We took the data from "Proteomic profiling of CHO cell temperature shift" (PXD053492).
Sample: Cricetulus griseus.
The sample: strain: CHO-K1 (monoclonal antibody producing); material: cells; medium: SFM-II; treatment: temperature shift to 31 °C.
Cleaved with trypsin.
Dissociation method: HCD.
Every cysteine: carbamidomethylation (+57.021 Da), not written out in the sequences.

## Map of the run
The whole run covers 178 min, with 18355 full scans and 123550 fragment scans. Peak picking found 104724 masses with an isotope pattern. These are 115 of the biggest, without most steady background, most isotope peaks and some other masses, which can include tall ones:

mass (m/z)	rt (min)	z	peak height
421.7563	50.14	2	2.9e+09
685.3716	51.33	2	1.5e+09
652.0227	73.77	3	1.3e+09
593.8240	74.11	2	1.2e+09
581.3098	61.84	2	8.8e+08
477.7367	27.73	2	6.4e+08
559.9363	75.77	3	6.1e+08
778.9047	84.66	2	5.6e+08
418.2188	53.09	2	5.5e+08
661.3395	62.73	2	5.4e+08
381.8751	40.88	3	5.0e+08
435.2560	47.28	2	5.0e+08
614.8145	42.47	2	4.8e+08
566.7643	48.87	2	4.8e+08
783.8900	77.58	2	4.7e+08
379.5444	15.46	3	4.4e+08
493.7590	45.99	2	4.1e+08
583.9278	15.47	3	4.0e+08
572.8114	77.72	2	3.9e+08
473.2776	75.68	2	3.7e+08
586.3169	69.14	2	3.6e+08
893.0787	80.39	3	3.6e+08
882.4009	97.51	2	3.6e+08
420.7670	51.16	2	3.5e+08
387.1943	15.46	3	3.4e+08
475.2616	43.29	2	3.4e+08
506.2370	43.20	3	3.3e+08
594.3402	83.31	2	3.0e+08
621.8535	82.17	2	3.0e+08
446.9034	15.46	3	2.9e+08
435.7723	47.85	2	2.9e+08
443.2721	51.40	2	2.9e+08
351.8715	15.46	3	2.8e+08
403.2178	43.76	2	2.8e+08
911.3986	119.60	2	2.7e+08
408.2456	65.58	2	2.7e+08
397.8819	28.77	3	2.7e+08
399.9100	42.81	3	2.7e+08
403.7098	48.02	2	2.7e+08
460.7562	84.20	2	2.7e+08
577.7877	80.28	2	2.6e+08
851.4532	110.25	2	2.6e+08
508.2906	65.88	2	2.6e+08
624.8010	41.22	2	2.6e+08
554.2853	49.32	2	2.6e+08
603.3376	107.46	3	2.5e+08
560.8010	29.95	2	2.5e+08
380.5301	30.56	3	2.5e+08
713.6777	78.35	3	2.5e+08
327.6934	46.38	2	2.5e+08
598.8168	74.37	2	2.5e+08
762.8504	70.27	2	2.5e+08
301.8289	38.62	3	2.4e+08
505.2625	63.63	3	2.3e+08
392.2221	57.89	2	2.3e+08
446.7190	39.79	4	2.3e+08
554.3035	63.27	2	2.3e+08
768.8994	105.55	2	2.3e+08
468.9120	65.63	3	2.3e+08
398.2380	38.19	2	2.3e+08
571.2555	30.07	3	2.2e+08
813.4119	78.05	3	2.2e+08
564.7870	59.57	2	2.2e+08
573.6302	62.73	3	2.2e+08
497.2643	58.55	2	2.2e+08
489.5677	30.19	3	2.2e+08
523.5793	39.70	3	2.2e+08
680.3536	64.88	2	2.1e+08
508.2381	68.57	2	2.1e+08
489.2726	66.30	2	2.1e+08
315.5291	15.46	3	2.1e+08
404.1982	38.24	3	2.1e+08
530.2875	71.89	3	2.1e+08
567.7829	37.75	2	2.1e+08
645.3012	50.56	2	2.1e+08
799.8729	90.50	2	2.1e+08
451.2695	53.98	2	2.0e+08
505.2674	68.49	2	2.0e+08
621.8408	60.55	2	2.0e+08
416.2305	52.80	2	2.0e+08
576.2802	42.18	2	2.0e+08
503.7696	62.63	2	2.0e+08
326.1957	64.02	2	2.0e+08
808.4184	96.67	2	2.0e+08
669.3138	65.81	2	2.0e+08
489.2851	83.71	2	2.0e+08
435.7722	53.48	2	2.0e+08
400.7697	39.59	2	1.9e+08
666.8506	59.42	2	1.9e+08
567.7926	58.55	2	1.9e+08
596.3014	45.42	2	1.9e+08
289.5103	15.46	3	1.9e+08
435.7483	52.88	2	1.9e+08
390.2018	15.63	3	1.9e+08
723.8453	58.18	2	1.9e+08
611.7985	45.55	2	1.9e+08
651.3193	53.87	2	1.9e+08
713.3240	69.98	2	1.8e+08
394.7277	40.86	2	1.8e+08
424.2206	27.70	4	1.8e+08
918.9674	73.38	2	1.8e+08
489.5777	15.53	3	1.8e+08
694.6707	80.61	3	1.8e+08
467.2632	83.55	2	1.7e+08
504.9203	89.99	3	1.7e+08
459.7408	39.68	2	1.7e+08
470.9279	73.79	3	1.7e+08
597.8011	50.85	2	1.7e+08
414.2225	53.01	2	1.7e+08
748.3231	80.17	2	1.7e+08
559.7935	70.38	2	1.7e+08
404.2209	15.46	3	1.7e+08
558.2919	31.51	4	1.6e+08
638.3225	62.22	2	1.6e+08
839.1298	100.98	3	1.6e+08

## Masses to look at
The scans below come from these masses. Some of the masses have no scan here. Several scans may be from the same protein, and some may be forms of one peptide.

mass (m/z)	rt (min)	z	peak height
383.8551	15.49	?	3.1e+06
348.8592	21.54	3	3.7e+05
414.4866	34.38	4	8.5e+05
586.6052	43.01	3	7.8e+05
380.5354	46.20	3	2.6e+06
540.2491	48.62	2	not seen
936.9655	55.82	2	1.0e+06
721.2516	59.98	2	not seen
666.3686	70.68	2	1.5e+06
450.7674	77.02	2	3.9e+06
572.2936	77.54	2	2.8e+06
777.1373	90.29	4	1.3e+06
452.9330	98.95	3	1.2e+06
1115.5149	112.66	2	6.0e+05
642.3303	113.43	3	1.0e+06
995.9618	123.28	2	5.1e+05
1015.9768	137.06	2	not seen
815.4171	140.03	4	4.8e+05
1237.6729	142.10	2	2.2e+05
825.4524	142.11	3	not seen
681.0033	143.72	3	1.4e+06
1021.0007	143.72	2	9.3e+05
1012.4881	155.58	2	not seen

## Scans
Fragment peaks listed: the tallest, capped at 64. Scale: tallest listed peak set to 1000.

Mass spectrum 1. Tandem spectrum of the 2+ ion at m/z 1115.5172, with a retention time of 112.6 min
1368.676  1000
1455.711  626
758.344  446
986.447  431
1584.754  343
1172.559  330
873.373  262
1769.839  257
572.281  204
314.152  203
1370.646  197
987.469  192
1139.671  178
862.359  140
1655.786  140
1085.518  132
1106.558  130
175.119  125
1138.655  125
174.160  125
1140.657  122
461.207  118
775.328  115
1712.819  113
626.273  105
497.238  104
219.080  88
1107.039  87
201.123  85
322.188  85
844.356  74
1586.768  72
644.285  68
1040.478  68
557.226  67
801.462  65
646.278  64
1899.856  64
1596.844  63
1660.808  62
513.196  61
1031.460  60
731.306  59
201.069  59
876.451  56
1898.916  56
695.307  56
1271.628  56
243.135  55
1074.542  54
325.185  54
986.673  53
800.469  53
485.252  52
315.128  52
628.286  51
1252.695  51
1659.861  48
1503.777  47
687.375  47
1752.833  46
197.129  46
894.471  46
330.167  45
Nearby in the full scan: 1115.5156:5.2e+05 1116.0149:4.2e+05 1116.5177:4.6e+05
What it could be:
1) MSLEGGAESPVSVLDGESYFR - 99%
Explained peaks: y1 175.119, y2 322.188, y3 485.252, y4 572.281, y6 758.344, y7 873.373, y8 986.447, y9 1085.518, y10 1172.559, y11 1271.628, y12 1368.676, y13 1455.711, y14 1584.754, y15 1655.786, y16 1712.819, y17 1769.839, b2 219.080, b4 461.207, b7 646.278, b8 775.328, b9 862.359, b2-H2O 201.069, b3-H2O 314.152, b9-H2O 844.356, b11-H2O 1040.478, internal-PV 197.129, internal-SL 201.123, internal-LE 243.135, internal-EGGA 315.128, internal-SLE 330.167

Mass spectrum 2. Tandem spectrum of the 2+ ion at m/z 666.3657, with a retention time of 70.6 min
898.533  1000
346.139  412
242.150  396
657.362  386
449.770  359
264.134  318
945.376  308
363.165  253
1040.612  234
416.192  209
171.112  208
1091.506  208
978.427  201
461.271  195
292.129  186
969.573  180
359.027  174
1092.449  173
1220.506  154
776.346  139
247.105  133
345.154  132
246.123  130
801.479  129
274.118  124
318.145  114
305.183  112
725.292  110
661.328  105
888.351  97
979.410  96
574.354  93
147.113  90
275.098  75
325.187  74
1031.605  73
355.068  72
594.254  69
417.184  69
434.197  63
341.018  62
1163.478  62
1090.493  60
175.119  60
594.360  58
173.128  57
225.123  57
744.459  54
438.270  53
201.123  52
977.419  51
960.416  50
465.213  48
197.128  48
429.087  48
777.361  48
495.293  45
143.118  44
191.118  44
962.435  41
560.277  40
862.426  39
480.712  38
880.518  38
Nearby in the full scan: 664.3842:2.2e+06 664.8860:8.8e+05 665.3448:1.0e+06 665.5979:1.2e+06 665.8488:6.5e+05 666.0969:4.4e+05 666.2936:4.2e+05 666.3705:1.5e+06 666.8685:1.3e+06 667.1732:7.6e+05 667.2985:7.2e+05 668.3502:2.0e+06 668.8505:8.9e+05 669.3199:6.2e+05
What it could be:
1) QYAAPGGLIGVGTK - 99%
Explained peaks: y1 147.113, y3 305.183, y5 461.271, y6 574.354, y8 744.459, y9 801.479, y10 898.533, y10 2+ 449.770, y11 969.573, y12 1040.612, b2 292.129, b3 363.165, b4 434.197, y10-H2O 880.518, b2-H2O 274.118, b2-NH3 275.098, b3-H2O 345.154, b3-NH3 346.139, b4-H2O 416.192, a2 264.134, parent-H2O 2+ 657.362, internal-GL-CO 143.118, internal-GL 171.112, internal-PGGL 325.187, internal-PGGLI 438.270, internal-PGGLIG 495.293

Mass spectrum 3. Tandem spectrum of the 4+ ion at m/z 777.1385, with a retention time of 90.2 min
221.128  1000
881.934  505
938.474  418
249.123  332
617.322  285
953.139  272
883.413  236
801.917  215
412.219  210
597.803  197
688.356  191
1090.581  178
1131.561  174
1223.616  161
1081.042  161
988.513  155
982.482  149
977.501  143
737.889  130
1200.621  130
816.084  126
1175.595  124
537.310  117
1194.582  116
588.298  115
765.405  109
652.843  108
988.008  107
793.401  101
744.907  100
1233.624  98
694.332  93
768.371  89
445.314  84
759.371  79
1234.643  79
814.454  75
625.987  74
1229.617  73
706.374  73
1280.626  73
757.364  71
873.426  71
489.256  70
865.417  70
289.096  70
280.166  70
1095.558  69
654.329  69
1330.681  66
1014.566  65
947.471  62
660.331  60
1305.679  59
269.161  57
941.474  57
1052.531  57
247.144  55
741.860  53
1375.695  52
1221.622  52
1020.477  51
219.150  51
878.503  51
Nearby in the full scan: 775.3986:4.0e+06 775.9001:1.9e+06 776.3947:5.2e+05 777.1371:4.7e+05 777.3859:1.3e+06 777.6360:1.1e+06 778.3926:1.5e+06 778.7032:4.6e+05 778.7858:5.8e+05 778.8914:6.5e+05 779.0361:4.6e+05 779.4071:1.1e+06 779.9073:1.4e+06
What it could be:
1) TFPTVNPSTGEVICQVAEGSKEDVDKAVK - 99%
Explained peaks: y4 445.314, y12 2+ 652.843, y13 1375.695, y13 2+ 688.356, y14 2+ 737.889, y15 2+ 801.917, y16 2+ 881.934, y16 3+ 588.298, y17 2+ 938.474, y17 3+ 625.987, y18 2+ 988.008, y19 2+ 1052.531, y20 2+ 1081.042, y21 2+ 1131.561, y23 2+ 1223.616, y23 3+ 816.084, y24 2+ 1280.626, y27 3+ 953.139, b2 249.123, b6 660.331, y15-NH3 2+ 793.401, y16-NH3 2+ 873.426, a2 221.128, internal-CQ 289.096, internal-PTVN 412.219, y18 2+ 13C 988.513

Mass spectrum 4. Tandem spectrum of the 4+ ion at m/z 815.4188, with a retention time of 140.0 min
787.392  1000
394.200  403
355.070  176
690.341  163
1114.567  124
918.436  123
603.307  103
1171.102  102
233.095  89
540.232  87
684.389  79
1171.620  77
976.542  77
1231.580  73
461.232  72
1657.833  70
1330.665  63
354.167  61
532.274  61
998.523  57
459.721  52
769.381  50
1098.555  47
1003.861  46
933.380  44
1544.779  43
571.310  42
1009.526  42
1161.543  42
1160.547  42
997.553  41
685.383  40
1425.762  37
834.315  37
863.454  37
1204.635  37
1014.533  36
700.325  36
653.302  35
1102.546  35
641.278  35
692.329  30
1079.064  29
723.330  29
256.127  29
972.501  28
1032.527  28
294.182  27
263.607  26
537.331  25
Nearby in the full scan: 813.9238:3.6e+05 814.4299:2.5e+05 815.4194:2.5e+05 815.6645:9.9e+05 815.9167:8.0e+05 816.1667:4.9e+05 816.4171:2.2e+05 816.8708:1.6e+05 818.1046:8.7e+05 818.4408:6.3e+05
What it could be:
1) TMLDEEDVKVAVDVLKELEALMPSAAGQEK - 99%
Explained peaks: y4 461.232, y5 532.274, y6 603.307, y7 690.341, y8 787.392, y8 2+ 394.200, y9 918.436, y9 2+ 459.721, y11 1102.546, y28 3+ 1009.526, b2 233.095, b7 834.315, b8 933.380, b10 1160.547, b11 1231.580, b12 1330.665, b14 1544.779, b15 1657.833, b18 2+ 1014.533, b19 2+ 1079.064, b20 2+ 1114.567, b21 2+ 1171.102, y8-H2O 769.381, y23-NH3 2+ 1204.635, internal-PSA 256.127, b10 13C 1161.543

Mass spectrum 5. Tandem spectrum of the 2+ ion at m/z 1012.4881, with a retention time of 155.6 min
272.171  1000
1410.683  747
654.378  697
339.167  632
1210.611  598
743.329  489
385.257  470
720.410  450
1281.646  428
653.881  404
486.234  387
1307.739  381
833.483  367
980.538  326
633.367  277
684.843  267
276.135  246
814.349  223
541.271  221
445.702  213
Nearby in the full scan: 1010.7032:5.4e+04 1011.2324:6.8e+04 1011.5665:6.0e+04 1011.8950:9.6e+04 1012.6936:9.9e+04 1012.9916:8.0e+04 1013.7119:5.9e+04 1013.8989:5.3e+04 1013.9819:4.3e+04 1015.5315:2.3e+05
What it could be:
1) [Gln->pyro-Glu]-QNLFQEADDFLSTFLPR - 99%
Explained peaks: y2 272.171, y3 385.257, y5 633.367, y6 720.410, y7 833.483, y8 980.538, y10 1210.611, y11 1281.646, y12 1410.683, b3 339.167, b4 486.234, b6 743.329, internal-FQ 276.135

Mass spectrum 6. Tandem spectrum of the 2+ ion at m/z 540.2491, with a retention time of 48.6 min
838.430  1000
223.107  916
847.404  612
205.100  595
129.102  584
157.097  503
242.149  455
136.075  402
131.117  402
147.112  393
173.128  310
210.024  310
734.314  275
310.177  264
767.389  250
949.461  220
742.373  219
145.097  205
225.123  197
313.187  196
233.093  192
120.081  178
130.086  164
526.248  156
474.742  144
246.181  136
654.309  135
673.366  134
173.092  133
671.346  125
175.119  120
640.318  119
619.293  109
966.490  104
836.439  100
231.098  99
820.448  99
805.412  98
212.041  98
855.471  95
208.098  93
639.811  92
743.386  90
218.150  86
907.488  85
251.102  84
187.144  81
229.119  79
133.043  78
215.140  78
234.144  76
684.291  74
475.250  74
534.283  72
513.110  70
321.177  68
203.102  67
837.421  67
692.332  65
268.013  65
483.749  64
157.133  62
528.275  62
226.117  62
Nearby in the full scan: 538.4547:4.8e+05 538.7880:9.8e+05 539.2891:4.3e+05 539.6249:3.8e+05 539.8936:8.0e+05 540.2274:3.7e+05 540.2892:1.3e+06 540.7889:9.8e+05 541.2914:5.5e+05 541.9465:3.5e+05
What it could be:
1) TMLDEEDVK - 99%
Explained peaks: y1 147.112, y2 246.181, y5 619.293, y6 734.314, y7 847.404, b2 233.093, y1-H2O 129.102, y1-NH3 130.086, a2 205.100
Likely interfering peptide: LQALQTDYK, charge 2, m/z 540.29; its peaks: b2 242.149, y2 310.177, b3 313.187, y4 526.248, y5 654.309, y6 767.389, y7 838.430, y8 966.490

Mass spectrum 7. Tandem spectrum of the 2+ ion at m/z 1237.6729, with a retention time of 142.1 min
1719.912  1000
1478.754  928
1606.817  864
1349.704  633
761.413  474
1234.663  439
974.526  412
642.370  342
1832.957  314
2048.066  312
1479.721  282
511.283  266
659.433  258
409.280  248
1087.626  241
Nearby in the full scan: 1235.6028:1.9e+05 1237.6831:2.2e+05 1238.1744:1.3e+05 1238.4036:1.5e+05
What it could be:
1) IISLSQLLQEDFLNVADLSSLR - 90%
Explained peaks: y7 761.413, y9 974.526, y10 1087.626, y11 1234.663, y12 1349.704, y13 1478.754, y14 1606.817, y15 1719.912, y16 1832.957, y18 2048.066, b6 642.370, b4-H2O 409.280

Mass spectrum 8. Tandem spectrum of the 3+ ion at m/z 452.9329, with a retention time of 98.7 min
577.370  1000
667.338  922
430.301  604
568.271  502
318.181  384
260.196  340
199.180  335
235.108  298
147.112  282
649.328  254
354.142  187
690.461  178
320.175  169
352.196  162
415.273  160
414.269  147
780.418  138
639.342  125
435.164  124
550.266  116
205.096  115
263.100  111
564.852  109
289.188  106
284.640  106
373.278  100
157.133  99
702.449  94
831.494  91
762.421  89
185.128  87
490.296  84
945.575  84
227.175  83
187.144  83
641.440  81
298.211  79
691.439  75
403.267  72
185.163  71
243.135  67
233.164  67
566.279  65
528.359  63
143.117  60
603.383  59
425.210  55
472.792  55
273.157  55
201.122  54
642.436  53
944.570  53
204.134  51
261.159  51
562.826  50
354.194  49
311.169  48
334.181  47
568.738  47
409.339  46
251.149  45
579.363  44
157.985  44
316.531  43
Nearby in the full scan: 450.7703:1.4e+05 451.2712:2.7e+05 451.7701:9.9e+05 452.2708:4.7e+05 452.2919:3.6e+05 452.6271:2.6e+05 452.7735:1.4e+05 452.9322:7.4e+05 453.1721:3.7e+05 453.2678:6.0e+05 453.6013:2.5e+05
What it could be:
1) TIHTDVLFGLLK - 99%
Explained peaks: y1 147.112, y2 260.196, y3 373.278, y3 2+ 187.144, y4 430.301, y5 577.370, y5 2+ 289.188, b3 352.196, b5 568.271, b5 2+ 284.640, b6 667.338, b7 780.418, y10-H2O 2+ 562.826, b5-H2O 550.266, b6-H2O 649.328, a6 639.342, internal-LL-CO 199.180, internal-FG 205.096, internal-LL 227.175, internal-LF-CO 233.164, internal-IH 251.149, internal-LF 261.159, internal-LFG 318.181, internal-HTD 354.142

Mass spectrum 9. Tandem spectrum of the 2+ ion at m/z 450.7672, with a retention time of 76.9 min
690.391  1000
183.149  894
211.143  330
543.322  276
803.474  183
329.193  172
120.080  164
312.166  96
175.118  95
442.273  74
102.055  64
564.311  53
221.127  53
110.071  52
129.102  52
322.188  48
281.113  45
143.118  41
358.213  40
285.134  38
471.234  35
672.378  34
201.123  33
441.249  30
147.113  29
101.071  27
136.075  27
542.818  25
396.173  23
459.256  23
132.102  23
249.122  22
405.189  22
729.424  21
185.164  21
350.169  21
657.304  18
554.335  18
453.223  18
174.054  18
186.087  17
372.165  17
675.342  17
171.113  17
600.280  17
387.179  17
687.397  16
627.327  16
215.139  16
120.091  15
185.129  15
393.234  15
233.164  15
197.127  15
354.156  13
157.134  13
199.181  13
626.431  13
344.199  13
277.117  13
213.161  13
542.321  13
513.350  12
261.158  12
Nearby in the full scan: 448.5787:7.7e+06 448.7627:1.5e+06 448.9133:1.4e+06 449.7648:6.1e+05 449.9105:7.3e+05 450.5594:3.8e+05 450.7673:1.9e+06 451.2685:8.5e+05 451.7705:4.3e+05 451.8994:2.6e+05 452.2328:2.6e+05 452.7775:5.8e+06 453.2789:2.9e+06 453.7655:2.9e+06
What it could be:
1) PIFTIPGR - 99%
Explained peaks: y1 175.118, y3 329.193, y4 442.273, y5 543.322, y6 690.391, y7 803.474, b2 211.143, b3 358.213, b4 459.256, y3-NH3 312.166, y6-H2O 672.378, y7-H2O 2+ 393.234, b4-H2O 441.249, b5-H2O 554.335, a2 183.149, internal-TI-H2O 197.127, internal-TI 215.139, internal-FT-CO 221.127, internal-IF-CO 233.164, internal-FT 249.122, internal-IF 261.158, F immonium 120.080

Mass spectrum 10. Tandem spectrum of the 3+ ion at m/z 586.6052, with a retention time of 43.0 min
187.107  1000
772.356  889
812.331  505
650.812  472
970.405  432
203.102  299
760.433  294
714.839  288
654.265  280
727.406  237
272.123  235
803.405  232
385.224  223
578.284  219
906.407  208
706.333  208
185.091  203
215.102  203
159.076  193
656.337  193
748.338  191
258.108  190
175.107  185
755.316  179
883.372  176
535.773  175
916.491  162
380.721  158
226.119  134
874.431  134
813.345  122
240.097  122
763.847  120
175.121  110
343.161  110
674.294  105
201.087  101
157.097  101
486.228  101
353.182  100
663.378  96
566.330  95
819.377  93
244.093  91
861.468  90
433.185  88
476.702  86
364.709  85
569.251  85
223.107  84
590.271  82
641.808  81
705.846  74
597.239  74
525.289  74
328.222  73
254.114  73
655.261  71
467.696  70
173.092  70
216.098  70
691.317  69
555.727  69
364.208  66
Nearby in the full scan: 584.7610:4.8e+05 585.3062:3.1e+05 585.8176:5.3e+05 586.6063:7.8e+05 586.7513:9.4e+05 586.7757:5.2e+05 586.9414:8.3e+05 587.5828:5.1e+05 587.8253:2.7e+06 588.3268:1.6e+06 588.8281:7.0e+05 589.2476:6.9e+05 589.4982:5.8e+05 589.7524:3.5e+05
What it could be:
1) DVDQETGEDLNPNRR - 90%
Explained peaks: y6 2+ 385.224, y9 2+ 535.773, y11 2+ 650.812, y12 2+ 714.839, y13 2+ 772.356, b2 215.102, y4-NH3 525.289, y11-H2O 2+ 641.808, y12-NH3 2+ 706.333, y13-NH3 2+ 763.847, a2 187.107, internal-VDQ 343.161
Likely interfering peptide: EQLFAVSHDK, charge 2, m/z 587.30; its peaks: b2 258.108, y4 486.228, y6 656.337, y7 803.405, y8 916.491

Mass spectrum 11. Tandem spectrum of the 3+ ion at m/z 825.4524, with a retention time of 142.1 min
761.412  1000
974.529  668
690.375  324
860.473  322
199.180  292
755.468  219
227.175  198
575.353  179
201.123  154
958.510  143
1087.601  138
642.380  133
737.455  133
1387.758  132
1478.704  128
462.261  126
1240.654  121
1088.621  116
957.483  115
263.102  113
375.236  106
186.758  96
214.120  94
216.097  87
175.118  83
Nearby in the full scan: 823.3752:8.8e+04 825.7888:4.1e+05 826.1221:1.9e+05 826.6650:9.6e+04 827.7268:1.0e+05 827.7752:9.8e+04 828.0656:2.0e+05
Same neutral mass as scan 7, in a different charge state and at about the same time. Recurring here: scan 7's b6, y7, y9 and y10.
What it could be:
1) IISLSQLLQEDFLNVADLSSLR - 99%
Explained peaks: y1 175.118, y3 375.236, y4 462.261, y5 575.353, y6 690.375, y7 761.412, y8 860.473, y9 974.529, y10 1087.601, b2 227.175, b6 642.380, b7 755.468, b11 1240.654, b12 1387.758, y9-NH3 957.483, b7-H2O 737.455, a2 199.180, internal-IS 201.123, internal-NV 214.120, internal-SQ 216.097, internal-DF 263.102

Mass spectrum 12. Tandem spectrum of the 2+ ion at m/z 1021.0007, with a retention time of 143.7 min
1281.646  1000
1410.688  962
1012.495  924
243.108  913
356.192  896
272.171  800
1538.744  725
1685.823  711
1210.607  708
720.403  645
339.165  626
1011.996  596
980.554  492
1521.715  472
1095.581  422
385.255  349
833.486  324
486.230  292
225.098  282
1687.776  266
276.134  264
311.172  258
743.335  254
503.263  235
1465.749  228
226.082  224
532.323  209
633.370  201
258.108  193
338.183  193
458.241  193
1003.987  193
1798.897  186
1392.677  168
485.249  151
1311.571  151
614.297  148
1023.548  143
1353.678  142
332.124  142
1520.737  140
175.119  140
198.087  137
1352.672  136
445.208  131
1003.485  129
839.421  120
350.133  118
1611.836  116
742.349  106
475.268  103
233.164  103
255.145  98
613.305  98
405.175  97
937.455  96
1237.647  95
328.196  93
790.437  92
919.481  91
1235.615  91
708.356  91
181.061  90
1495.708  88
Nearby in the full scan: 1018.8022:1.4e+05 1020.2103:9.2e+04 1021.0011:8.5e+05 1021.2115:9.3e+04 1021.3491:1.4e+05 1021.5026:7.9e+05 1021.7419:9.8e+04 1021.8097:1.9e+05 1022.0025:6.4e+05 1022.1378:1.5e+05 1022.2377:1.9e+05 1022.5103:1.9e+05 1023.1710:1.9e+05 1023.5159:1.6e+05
Against scan 5, the neutral mass is about 17.03 Da heavier. Shared peaks include that scan's y3, y5, y6, y7, y8, y10, y11 and y12. Shifted by that mass: scan 5's b3 to 356.192, b4 to 503.263.
What it could be:
1) QNLFQEADDFLSTFLPR - 99%
Explained peaks: y1 175.119, y2 272.171, y3 385.255, y4 532.323, y5 633.370, y6 720.403, y7 833.486, y8 980.554, y9 1095.581, y10 1210.607, y11 1281.646, y12 1410.688, y13 1538.744, y14 1685.823, y15 1798.897, b2 243.108, b3 356.192, b4 503.263, y2-NH3 255.145, y12-H2O 1392.677, y13-H2O 1520.737, y13-NH3 1521.715, b2-H2O 225.098, b2-NH3 226.082, b3-H2O 338.183, b3-NH3 339.165, b4-H2O 485.249, b4-NH3 486.230, b5-H2O 613.305, b5-NH3 614.297, b6-H2O 742.349, b6-NH3 743.335, a3 328.196, a4 475.268, parent-H2O 2+ 1011.996, parent-NH3 2+ 1012.495, internal-QE 258.108, internal-FQ 276.134, internal-FQE 405.175
Likely interfering peptide: DFSLILDDVAITELSFSR, charge 2, m/z 1021.02; its peaks: b3 350.133, y7 839.421, y9 1023.548, y11 1237.647, y12 1352.672, y13 1465.749

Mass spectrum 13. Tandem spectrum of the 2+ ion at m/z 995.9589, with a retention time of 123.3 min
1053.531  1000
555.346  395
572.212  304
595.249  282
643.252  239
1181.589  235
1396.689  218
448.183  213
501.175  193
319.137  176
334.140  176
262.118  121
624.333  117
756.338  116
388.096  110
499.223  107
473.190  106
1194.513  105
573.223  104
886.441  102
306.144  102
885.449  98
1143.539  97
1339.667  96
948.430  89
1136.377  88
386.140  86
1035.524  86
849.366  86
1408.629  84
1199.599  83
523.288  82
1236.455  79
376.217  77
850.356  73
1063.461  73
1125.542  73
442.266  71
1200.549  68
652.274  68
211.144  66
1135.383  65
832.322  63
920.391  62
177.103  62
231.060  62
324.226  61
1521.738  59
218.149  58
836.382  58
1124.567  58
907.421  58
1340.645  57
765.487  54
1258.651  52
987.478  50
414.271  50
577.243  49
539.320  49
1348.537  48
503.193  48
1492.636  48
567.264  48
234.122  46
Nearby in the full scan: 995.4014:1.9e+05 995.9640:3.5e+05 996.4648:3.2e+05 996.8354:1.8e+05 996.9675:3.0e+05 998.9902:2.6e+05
What it could be:
1) [Acetyl]-SGFNFGGTGAPAGGFTFGTAK - 90%
Explained peaks: y2 218.149, y4 376.217, y5 523.288, y6 624.333, y9 885.449, y11 1053.531, y12 1124.567, y13 1181.589, y15 1339.667, y16 1396.689, b3 334.140, b4 448.183, b5 595.249, b6 652.274, y11-H2O 1035.524, b5-H2O 577.243, b9-H2O 849.366, b10-H2O 920.391, a3 306.144, internal-FN-CO 234.122, internal-FN 262.118, internal-GFN 319.137

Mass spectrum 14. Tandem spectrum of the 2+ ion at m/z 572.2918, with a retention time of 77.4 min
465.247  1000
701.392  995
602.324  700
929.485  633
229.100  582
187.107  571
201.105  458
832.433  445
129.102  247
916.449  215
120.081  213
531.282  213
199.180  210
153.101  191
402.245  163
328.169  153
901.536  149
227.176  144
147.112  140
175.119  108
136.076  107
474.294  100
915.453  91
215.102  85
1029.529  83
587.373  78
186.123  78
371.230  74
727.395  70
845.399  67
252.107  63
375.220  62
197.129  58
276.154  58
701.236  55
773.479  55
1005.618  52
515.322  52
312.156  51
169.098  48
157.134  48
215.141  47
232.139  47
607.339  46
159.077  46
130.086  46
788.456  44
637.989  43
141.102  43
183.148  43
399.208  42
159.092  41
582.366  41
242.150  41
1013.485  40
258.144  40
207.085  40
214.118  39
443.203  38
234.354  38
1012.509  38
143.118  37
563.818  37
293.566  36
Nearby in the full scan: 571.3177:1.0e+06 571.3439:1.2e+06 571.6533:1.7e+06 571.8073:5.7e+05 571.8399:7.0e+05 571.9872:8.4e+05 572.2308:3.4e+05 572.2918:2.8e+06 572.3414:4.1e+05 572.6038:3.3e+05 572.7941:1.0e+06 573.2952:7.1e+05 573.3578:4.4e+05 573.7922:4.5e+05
What it could be:
1) DVPMVAEGLGR - 99%
Explained peaks: y1 175.119, y2 232.139, y4 402.245, y5 531.282, y6 602.324, y7 701.392, y8 832.433, y9 929.485, y9 2+ 465.247, b2 215.102, b3 312.156, a2 187.107, internal-VP 197.129, internal-PM-CO 201.105, internal-PM 229.100, internal-VPM 328.169, internal-PMVA 399.208
Likely interfering peptide: KLEPISNDDLLVVEK, charge 3, m/z 571.32; its peaks: y1 147.112, y2 276.154, b3 371.230, y3 375.220, y4 474.294, y5 587.373

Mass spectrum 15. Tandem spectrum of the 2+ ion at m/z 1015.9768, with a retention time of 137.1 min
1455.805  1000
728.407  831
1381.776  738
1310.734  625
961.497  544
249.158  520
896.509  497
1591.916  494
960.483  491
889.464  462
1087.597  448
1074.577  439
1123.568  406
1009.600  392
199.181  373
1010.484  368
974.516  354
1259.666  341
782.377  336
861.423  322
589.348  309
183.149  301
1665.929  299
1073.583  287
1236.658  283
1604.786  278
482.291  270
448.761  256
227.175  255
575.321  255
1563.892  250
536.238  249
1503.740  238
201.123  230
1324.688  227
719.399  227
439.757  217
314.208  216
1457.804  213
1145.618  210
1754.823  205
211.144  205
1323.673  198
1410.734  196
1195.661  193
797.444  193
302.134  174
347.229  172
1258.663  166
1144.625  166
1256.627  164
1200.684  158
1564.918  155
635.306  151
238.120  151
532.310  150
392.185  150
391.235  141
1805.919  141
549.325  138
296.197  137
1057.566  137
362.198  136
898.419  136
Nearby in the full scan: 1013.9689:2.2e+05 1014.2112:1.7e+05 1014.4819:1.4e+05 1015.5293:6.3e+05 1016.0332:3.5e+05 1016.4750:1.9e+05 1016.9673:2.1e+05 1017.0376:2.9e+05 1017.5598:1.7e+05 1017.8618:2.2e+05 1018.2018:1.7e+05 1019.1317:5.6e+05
What it could be:
1) LYDDNSSLLDIFVEMEK - 99%
Explained peaks: y4 536.238, y5 635.306, y6 782.377, y8 1010.484, y9 1123.568, y10 1236.658, y11 1323.673, y12 1410.734, y15 1754.823, b3 392.185, a2 249.158
Likely interfering peptide: LISLTDENALAGNEELTVK, charge 2, m/z 1015.53; its peaks: b2 227.175, b3 314.208, y3 347.229, y8 889.464, y10 1073.583, y11 1144.625, y12 1258.663

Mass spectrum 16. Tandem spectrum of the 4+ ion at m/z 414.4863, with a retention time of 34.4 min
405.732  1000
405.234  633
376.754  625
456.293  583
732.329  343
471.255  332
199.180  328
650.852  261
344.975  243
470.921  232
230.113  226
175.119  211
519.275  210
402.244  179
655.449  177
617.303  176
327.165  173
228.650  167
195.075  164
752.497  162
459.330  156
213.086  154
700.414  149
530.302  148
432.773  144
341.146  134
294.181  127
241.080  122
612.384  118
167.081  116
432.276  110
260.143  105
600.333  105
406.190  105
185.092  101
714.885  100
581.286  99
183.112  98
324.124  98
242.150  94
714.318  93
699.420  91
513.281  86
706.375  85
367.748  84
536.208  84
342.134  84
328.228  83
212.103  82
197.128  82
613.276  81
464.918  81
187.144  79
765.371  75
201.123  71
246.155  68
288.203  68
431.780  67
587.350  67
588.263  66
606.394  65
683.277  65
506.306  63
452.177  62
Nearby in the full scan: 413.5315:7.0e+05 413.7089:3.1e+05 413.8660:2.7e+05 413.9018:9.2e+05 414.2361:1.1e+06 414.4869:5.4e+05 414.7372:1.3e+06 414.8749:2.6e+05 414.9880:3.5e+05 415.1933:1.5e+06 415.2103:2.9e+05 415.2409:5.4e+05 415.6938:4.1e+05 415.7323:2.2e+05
What it could be:
1) LIQTMRPPAKPSTSK - 90%
Explained peaks: y5 519.275, y5 2+ 260.143, y11 2+ 600.333, y12 2+ 650.852, y13 2+ 714.885, y13-NH3 2+ 706.375, a2 199.180

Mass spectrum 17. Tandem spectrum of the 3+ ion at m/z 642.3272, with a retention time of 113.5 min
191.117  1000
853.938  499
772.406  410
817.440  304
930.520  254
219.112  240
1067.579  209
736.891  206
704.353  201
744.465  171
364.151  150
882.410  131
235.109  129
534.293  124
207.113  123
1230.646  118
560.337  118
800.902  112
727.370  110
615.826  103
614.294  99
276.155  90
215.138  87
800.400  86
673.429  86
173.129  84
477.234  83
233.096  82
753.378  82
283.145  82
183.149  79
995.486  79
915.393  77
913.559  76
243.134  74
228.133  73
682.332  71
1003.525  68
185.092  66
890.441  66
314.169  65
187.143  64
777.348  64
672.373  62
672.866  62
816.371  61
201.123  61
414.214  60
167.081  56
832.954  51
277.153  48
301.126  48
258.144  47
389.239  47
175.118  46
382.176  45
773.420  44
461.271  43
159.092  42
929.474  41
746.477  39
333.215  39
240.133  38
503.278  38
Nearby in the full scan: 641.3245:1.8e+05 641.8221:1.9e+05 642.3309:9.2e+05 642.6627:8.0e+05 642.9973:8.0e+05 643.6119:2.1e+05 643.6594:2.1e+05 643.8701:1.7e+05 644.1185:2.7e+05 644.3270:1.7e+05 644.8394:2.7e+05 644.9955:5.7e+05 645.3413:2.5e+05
What it could be:
1) AFYAELYHIISNNLEK - 99%
Explained peaks: y2 276.155, y3 389.239, y4 503.278, y6 704.353, y7 817.440, y8 930.520, y9 1067.579, y9 2+ 534.293, y10 1230.646, y10 2+ 615.826, y11 2+ 672.373, y12 2+ 736.891, y13 2+ 772.406, y14 2+ 853.938, b2 219.112, b3 382.176, y2-H2O 258.144, a2 191.117, internal-IS-CO 173.129, internal-IS 201.123, internal-YA-CO 207.113, internal-EL-CO 215.138, internal-NL 228.133, internal-YA 235.109, internal-EL 243.134, internal-LY 277.153, internal-YH 301.126, internal-AEL 314.169, internal-YAE 364.151, internal-LYH 414.214, internal-YAEL 477.234

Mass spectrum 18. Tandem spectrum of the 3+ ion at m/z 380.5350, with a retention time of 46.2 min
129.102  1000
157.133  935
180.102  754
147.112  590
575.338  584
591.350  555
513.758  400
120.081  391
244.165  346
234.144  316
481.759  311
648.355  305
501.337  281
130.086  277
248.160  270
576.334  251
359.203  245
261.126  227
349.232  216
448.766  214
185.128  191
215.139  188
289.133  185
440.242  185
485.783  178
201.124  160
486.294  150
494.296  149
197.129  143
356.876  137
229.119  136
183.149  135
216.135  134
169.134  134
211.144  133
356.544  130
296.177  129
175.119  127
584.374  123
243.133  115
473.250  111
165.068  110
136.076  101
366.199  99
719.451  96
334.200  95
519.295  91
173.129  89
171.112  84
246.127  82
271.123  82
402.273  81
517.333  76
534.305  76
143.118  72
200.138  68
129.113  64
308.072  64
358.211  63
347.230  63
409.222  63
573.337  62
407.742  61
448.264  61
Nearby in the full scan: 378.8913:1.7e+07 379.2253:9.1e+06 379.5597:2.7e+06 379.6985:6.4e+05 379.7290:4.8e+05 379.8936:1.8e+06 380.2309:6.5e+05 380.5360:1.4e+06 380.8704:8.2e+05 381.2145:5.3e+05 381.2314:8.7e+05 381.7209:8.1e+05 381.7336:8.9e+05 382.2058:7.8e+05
What it could be:
1) LM[Oxidation]CKPIFSK - 98%
Explained peaks: y1 147.112, y2 234.144, y4 494.296, y5 591.350, y5 2+ 296.177, y7 2+ 440.242, y8 2+ 513.758, b2 261.126, y1-H2O 129.102, y1-NH3 130.086, y2-H2O 216.135, y5-H2O 573.337, y8-CH4SO 2+ 481.759, b2-CH4SO 197.129, parent-CH4SO 3+ 359.203, internal-PIF 358.211, F immonium 120.081

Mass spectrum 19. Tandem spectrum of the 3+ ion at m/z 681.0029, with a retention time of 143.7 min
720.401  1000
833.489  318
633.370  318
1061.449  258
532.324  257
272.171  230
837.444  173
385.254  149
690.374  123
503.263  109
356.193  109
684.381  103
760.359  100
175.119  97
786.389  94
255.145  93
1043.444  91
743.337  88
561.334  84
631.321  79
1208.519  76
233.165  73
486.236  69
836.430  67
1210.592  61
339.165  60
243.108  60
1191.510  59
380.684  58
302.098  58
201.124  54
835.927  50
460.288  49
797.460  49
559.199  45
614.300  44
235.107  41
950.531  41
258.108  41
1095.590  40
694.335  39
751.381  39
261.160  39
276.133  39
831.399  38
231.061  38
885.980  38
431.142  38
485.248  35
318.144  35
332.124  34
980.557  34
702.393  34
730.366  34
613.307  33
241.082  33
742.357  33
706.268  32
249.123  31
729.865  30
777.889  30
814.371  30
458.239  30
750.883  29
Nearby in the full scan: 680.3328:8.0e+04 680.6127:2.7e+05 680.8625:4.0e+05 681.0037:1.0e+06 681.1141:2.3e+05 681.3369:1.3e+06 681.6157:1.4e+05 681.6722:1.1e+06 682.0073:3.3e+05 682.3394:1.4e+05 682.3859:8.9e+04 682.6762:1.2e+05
Same neutral mass as scan 12, in a different charge state and at about the same time. Shared peaks include that scan's y2, y3, y4, y5, y6, y7, y8 and y9.
What it could be:
1) QNLFQEADDFLSTFLPR - 99%
Explained peaks: y1 175.119, y2 272.171, y3 385.254, y4 532.324, y5 633.370, y6 720.401, y7 833.489, y8 980.557, y9 1095.590, b2 243.108, b3 356.193, b4 503.263, b5 631.321, b6 760.359, b7 831.399, b9 1061.449, b10 1208.519, y2-NH3 255.145, y6-H2O 702.393, b3-NH3 339.165, b4-H2O 485.248, b4-NH3 486.236, b5-H2O 613.307, b5-NH3 614.300, b6-H2O 742.357, b6-NH3 743.337, b7-NH3 814.371, b9-H2O 1043.444, b10-NH3 1191.510, internal-LS 201.124, internal-DD 231.061, internal-LF-CO 233.165, internal-TF 249.123, internal-QE 258.108, internal-LF 261.160, internal-FQ 276.133, internal-ADD 302.098, internal-EADD 431.142
Likely interfering peptide: VKEDEDDKTVLDLAVVLFETATLR, charge 4, m/z 680.61; its peaks: y4 460.288, y5 561.334, y6 690.374, y7 837.444, y8 950.531

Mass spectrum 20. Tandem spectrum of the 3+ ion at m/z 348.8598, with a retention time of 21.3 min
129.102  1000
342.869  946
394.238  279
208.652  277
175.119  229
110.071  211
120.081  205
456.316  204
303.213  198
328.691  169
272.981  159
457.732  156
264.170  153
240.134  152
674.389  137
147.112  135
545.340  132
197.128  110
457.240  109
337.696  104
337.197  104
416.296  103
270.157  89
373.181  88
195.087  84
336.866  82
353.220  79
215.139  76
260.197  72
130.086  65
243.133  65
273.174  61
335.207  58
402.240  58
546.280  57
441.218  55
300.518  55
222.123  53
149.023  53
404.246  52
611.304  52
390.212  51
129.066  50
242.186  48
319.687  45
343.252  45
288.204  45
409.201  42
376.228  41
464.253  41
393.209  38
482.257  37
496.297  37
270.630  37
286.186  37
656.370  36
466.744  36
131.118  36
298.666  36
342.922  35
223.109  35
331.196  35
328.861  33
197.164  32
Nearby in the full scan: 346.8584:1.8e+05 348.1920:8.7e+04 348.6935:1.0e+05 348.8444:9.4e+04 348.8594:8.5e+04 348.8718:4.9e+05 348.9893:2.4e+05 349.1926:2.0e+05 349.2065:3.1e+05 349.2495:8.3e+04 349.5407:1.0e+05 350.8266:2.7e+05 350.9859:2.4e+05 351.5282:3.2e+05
What it could be:
1) QELEELRK - 99%
Explained peaks: y1 147.112, y2 303.213, y3 416.296, y3 2+ 208.652, y4 545.340, y4 2+ 273.174, y5 674.389, y5 2+ 337.696, y6 2+ 394.238, y1-H2O 129.102, y1-NH3 130.086, y2-NH3 286.186, y4-H2O 2+ 264.170, y5-H2O 656.370, y5-H2O 2+ 328.691, b7-NH3 2+ 441.218

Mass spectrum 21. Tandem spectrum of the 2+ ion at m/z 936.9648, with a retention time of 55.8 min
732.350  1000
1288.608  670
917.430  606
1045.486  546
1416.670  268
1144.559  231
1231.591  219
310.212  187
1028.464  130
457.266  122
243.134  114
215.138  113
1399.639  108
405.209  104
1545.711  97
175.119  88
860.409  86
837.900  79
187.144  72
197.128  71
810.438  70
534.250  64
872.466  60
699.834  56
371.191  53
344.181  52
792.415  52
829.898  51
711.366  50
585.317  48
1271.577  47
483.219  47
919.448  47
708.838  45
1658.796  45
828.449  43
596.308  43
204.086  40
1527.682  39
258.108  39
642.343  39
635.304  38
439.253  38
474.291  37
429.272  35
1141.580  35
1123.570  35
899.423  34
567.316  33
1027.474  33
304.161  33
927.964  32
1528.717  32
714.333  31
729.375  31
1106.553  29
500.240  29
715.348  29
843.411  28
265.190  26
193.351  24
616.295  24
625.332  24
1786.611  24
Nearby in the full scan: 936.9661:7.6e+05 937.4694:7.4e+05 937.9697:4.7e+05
What it could be:
1) LTLEQGSVQGQPTETER - 99%
Explained peaks: y1 175.119, y2 304.161, y3 405.209, y4 534.250, y5 635.304, y6 732.350, y7 860.409, y8 917.430, y9 1045.486, y10 1144.559, y11 1231.591, y11 2+ 616.295, y12 1288.608, y13 1416.670, y13 2+ 708.838, y14 1545.711, y15 1658.796, y15 2+ 829.898, b2 215.138, b4 457.266, b5 585.317, b6 642.343, b7 729.375, b8 828.449, b11 1141.580, y6-H2O 714.333, y8-H2O 899.423, y9-H2O 1027.474, y9-NH3 1028.464, y12-NH3 1271.577, y13-NH3 1399.639, y13-H2O 2+ 699.834, b2-H2O 197.128, b3-H2O 310.212, b4-H2O 439.253, b5-H2O 567.316, b7-H2O 711.366, b8-H2O 810.438, b11-H2O 1123.570, a2 187.144, a4 429.272, parent-H2O 2+ 927.964, internal-LE 243.134, internal-EQ 258.108, internal-TLE 344.181, internal-LEQ 371.191

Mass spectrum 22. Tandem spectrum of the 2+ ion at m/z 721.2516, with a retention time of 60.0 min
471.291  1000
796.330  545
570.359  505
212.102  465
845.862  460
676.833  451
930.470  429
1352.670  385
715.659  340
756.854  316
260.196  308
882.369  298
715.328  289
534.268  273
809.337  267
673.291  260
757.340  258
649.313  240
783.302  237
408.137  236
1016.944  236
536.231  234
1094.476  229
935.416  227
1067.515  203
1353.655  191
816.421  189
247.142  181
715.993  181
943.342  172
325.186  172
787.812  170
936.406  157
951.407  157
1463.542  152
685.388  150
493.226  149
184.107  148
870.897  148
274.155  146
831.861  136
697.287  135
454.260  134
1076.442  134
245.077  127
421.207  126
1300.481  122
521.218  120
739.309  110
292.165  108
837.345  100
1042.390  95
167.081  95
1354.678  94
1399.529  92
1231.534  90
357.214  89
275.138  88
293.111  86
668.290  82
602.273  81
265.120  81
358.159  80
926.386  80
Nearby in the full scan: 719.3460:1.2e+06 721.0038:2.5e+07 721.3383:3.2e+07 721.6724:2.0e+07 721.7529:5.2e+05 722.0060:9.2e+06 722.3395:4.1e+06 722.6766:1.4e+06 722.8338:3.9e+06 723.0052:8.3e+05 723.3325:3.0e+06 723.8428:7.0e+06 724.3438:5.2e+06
What it could be: unknown
Some peaks fit a peptide that may have been co-isolated: KYEDICPSTHNMDVPNIK, charge 3, m/z 721.00; its peaks: y2 260.196, b2 292.165, b3 421.207, y4 471.291, y5 570.359, y6 685.388, y8 930.470, b9 1094.476, b10 1231.534, y12 1352.670

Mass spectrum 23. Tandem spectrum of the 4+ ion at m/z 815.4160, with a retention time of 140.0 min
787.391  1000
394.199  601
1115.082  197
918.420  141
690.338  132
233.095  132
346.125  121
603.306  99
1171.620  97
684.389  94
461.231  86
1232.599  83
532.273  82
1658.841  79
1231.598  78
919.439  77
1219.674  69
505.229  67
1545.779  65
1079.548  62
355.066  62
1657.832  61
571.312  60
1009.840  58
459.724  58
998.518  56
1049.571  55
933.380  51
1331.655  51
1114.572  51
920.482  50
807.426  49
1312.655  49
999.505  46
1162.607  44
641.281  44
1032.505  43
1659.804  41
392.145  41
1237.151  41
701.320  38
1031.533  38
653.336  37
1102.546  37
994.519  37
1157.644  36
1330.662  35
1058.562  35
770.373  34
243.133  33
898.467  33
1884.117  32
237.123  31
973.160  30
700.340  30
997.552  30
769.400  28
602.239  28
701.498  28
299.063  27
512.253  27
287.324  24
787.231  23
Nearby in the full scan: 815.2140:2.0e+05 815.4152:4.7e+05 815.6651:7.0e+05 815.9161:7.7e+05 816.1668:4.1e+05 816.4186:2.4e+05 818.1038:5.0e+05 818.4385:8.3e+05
Same precursor as scan 4 and at about the same time. The peaks in common include that scan's y5, y6, y7, y8, y8 2+, y9, y9 2+ and y11.
What it could be:
1) TMLDEEDVKVAVDVLKELEALMPSAAGQEK - 90%
Explained peaks: y4 461.231, y5 532.273, y6 603.306, y7 690.338, y8 787.391, y8 2+ 394.199, y9 918.420, y9 2+ 459.724, y10 1031.533, y11 1102.546, b2 233.095, b8 933.380, b11 1231.598, b12 1330.662, b15 1657.832, b20 2+ 1114.572, y8-NH3 770.373, y17-H2O 2+ 898.467, b12-H2O 1312.655, b21-NH3 2+ 1162.607, internal-EL 243.133, b11 13C 1232.599, b12 13C 1331.655, b15 13C 1658.841

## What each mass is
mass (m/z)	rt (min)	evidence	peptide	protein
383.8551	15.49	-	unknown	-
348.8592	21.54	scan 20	QELEELRK	Tubgcp2
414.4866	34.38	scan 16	LIQTMRPPAKPSTSK	ATP-dependent RNA helicase DHX8 (A0A8C2MST9)
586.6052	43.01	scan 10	DVDQETGEDLNPNRR	ATP-dependent RNA helicase DHX8 (A0A8C2MST9)
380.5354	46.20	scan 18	LM[Oxidation]CKPIFSK	Eif2s3
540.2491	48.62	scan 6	TMLDEEDVK	ATP-dependent RNA helicase DHX8 (A0A8C2MST9)
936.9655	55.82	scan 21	LTLEQGSVQGQPTETER	Tubgcp2
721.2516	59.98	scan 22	unknown	-
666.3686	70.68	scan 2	QYAAPGGLIGVGTK	Eif2s3
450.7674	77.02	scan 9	PIFTIPGR	ATP-dependent RNA helicase DHX8 (A0A8C2MST9)
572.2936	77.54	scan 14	DVPMVAEGLGR	Atp6ap1
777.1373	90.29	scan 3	TFPTVNPSTGEVICQVAEGSKEDVDKAVK	aldehyde dehydrogenase (NAD(+)) (A0A061IA65)
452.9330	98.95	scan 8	TIHTDVLFGLLK	ATP-dependent RNA helicase DHX8 (A0A8C2MST9)
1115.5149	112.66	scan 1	MSLEGGAESPVSVLDGESYFR	Casp8
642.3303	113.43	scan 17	AFYAELYHIISNNLEK	Psme2
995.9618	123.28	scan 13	[Acetyl]-SGFNFGGTGAPAGGFTFGTAK	Nup62
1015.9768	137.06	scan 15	LYDDNSSLLDIFVEMEK	Casp8
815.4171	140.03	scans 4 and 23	TMLDEEDVKVAVDVLKELEALMPSAAGQEK	ATP-dependent RNA helicase DHX8 (A0A8C2MST9)
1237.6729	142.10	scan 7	IISLSQLLQEDFLNVADLSSLR	Psme2
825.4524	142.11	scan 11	IISLSQLLQEDFLNVADLSSLR	Psme2
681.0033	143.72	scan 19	QNLFQEADDFLSTFLPR	Psme2
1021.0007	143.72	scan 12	QNLFQEADDFLSTFLPR	Psme2
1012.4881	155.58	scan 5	[Gln->pyro-Glu]-QNLFQEADDFLSTFLPR	Psme2

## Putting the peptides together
- Scans 1 and 15: 2 peptides of Caspase-8 (Casp8, B2CMK5). These scans cover residues 133-149 and 187-207 of its 481 residues.
- Scans 2 and 18: 2 peptides of protein-synthesizing GTPase (Eif2s3, G3HQ45). These scans cover residues 309-317 and 329-342 of its 472 residues.
- Scans 4, 6, 8, 9, 10, 16 and 23: 6 peptides of ATP-dependent RNA helicase DHX8 (A0A8C2MST9). These scans cover residues 88-102, 132-161, 349-363, 703-714 and 745-752 of its 1232 residues.
- Scans 5, 7, 11, 12, 17 and 19: 3 peptides of Proteasome activator complex subunit 2 (Psme2, G3HDE3). These scans cover residues 22-38, 40-61 and 211-226 of its 239 residues.
- Scans 20 and 21: 2 peptides of Gamma-tubulin complex component (Tubgcp2, A0A8C2LCP4). These scans cover residues 132-139 and 778-794 of its 905 residues.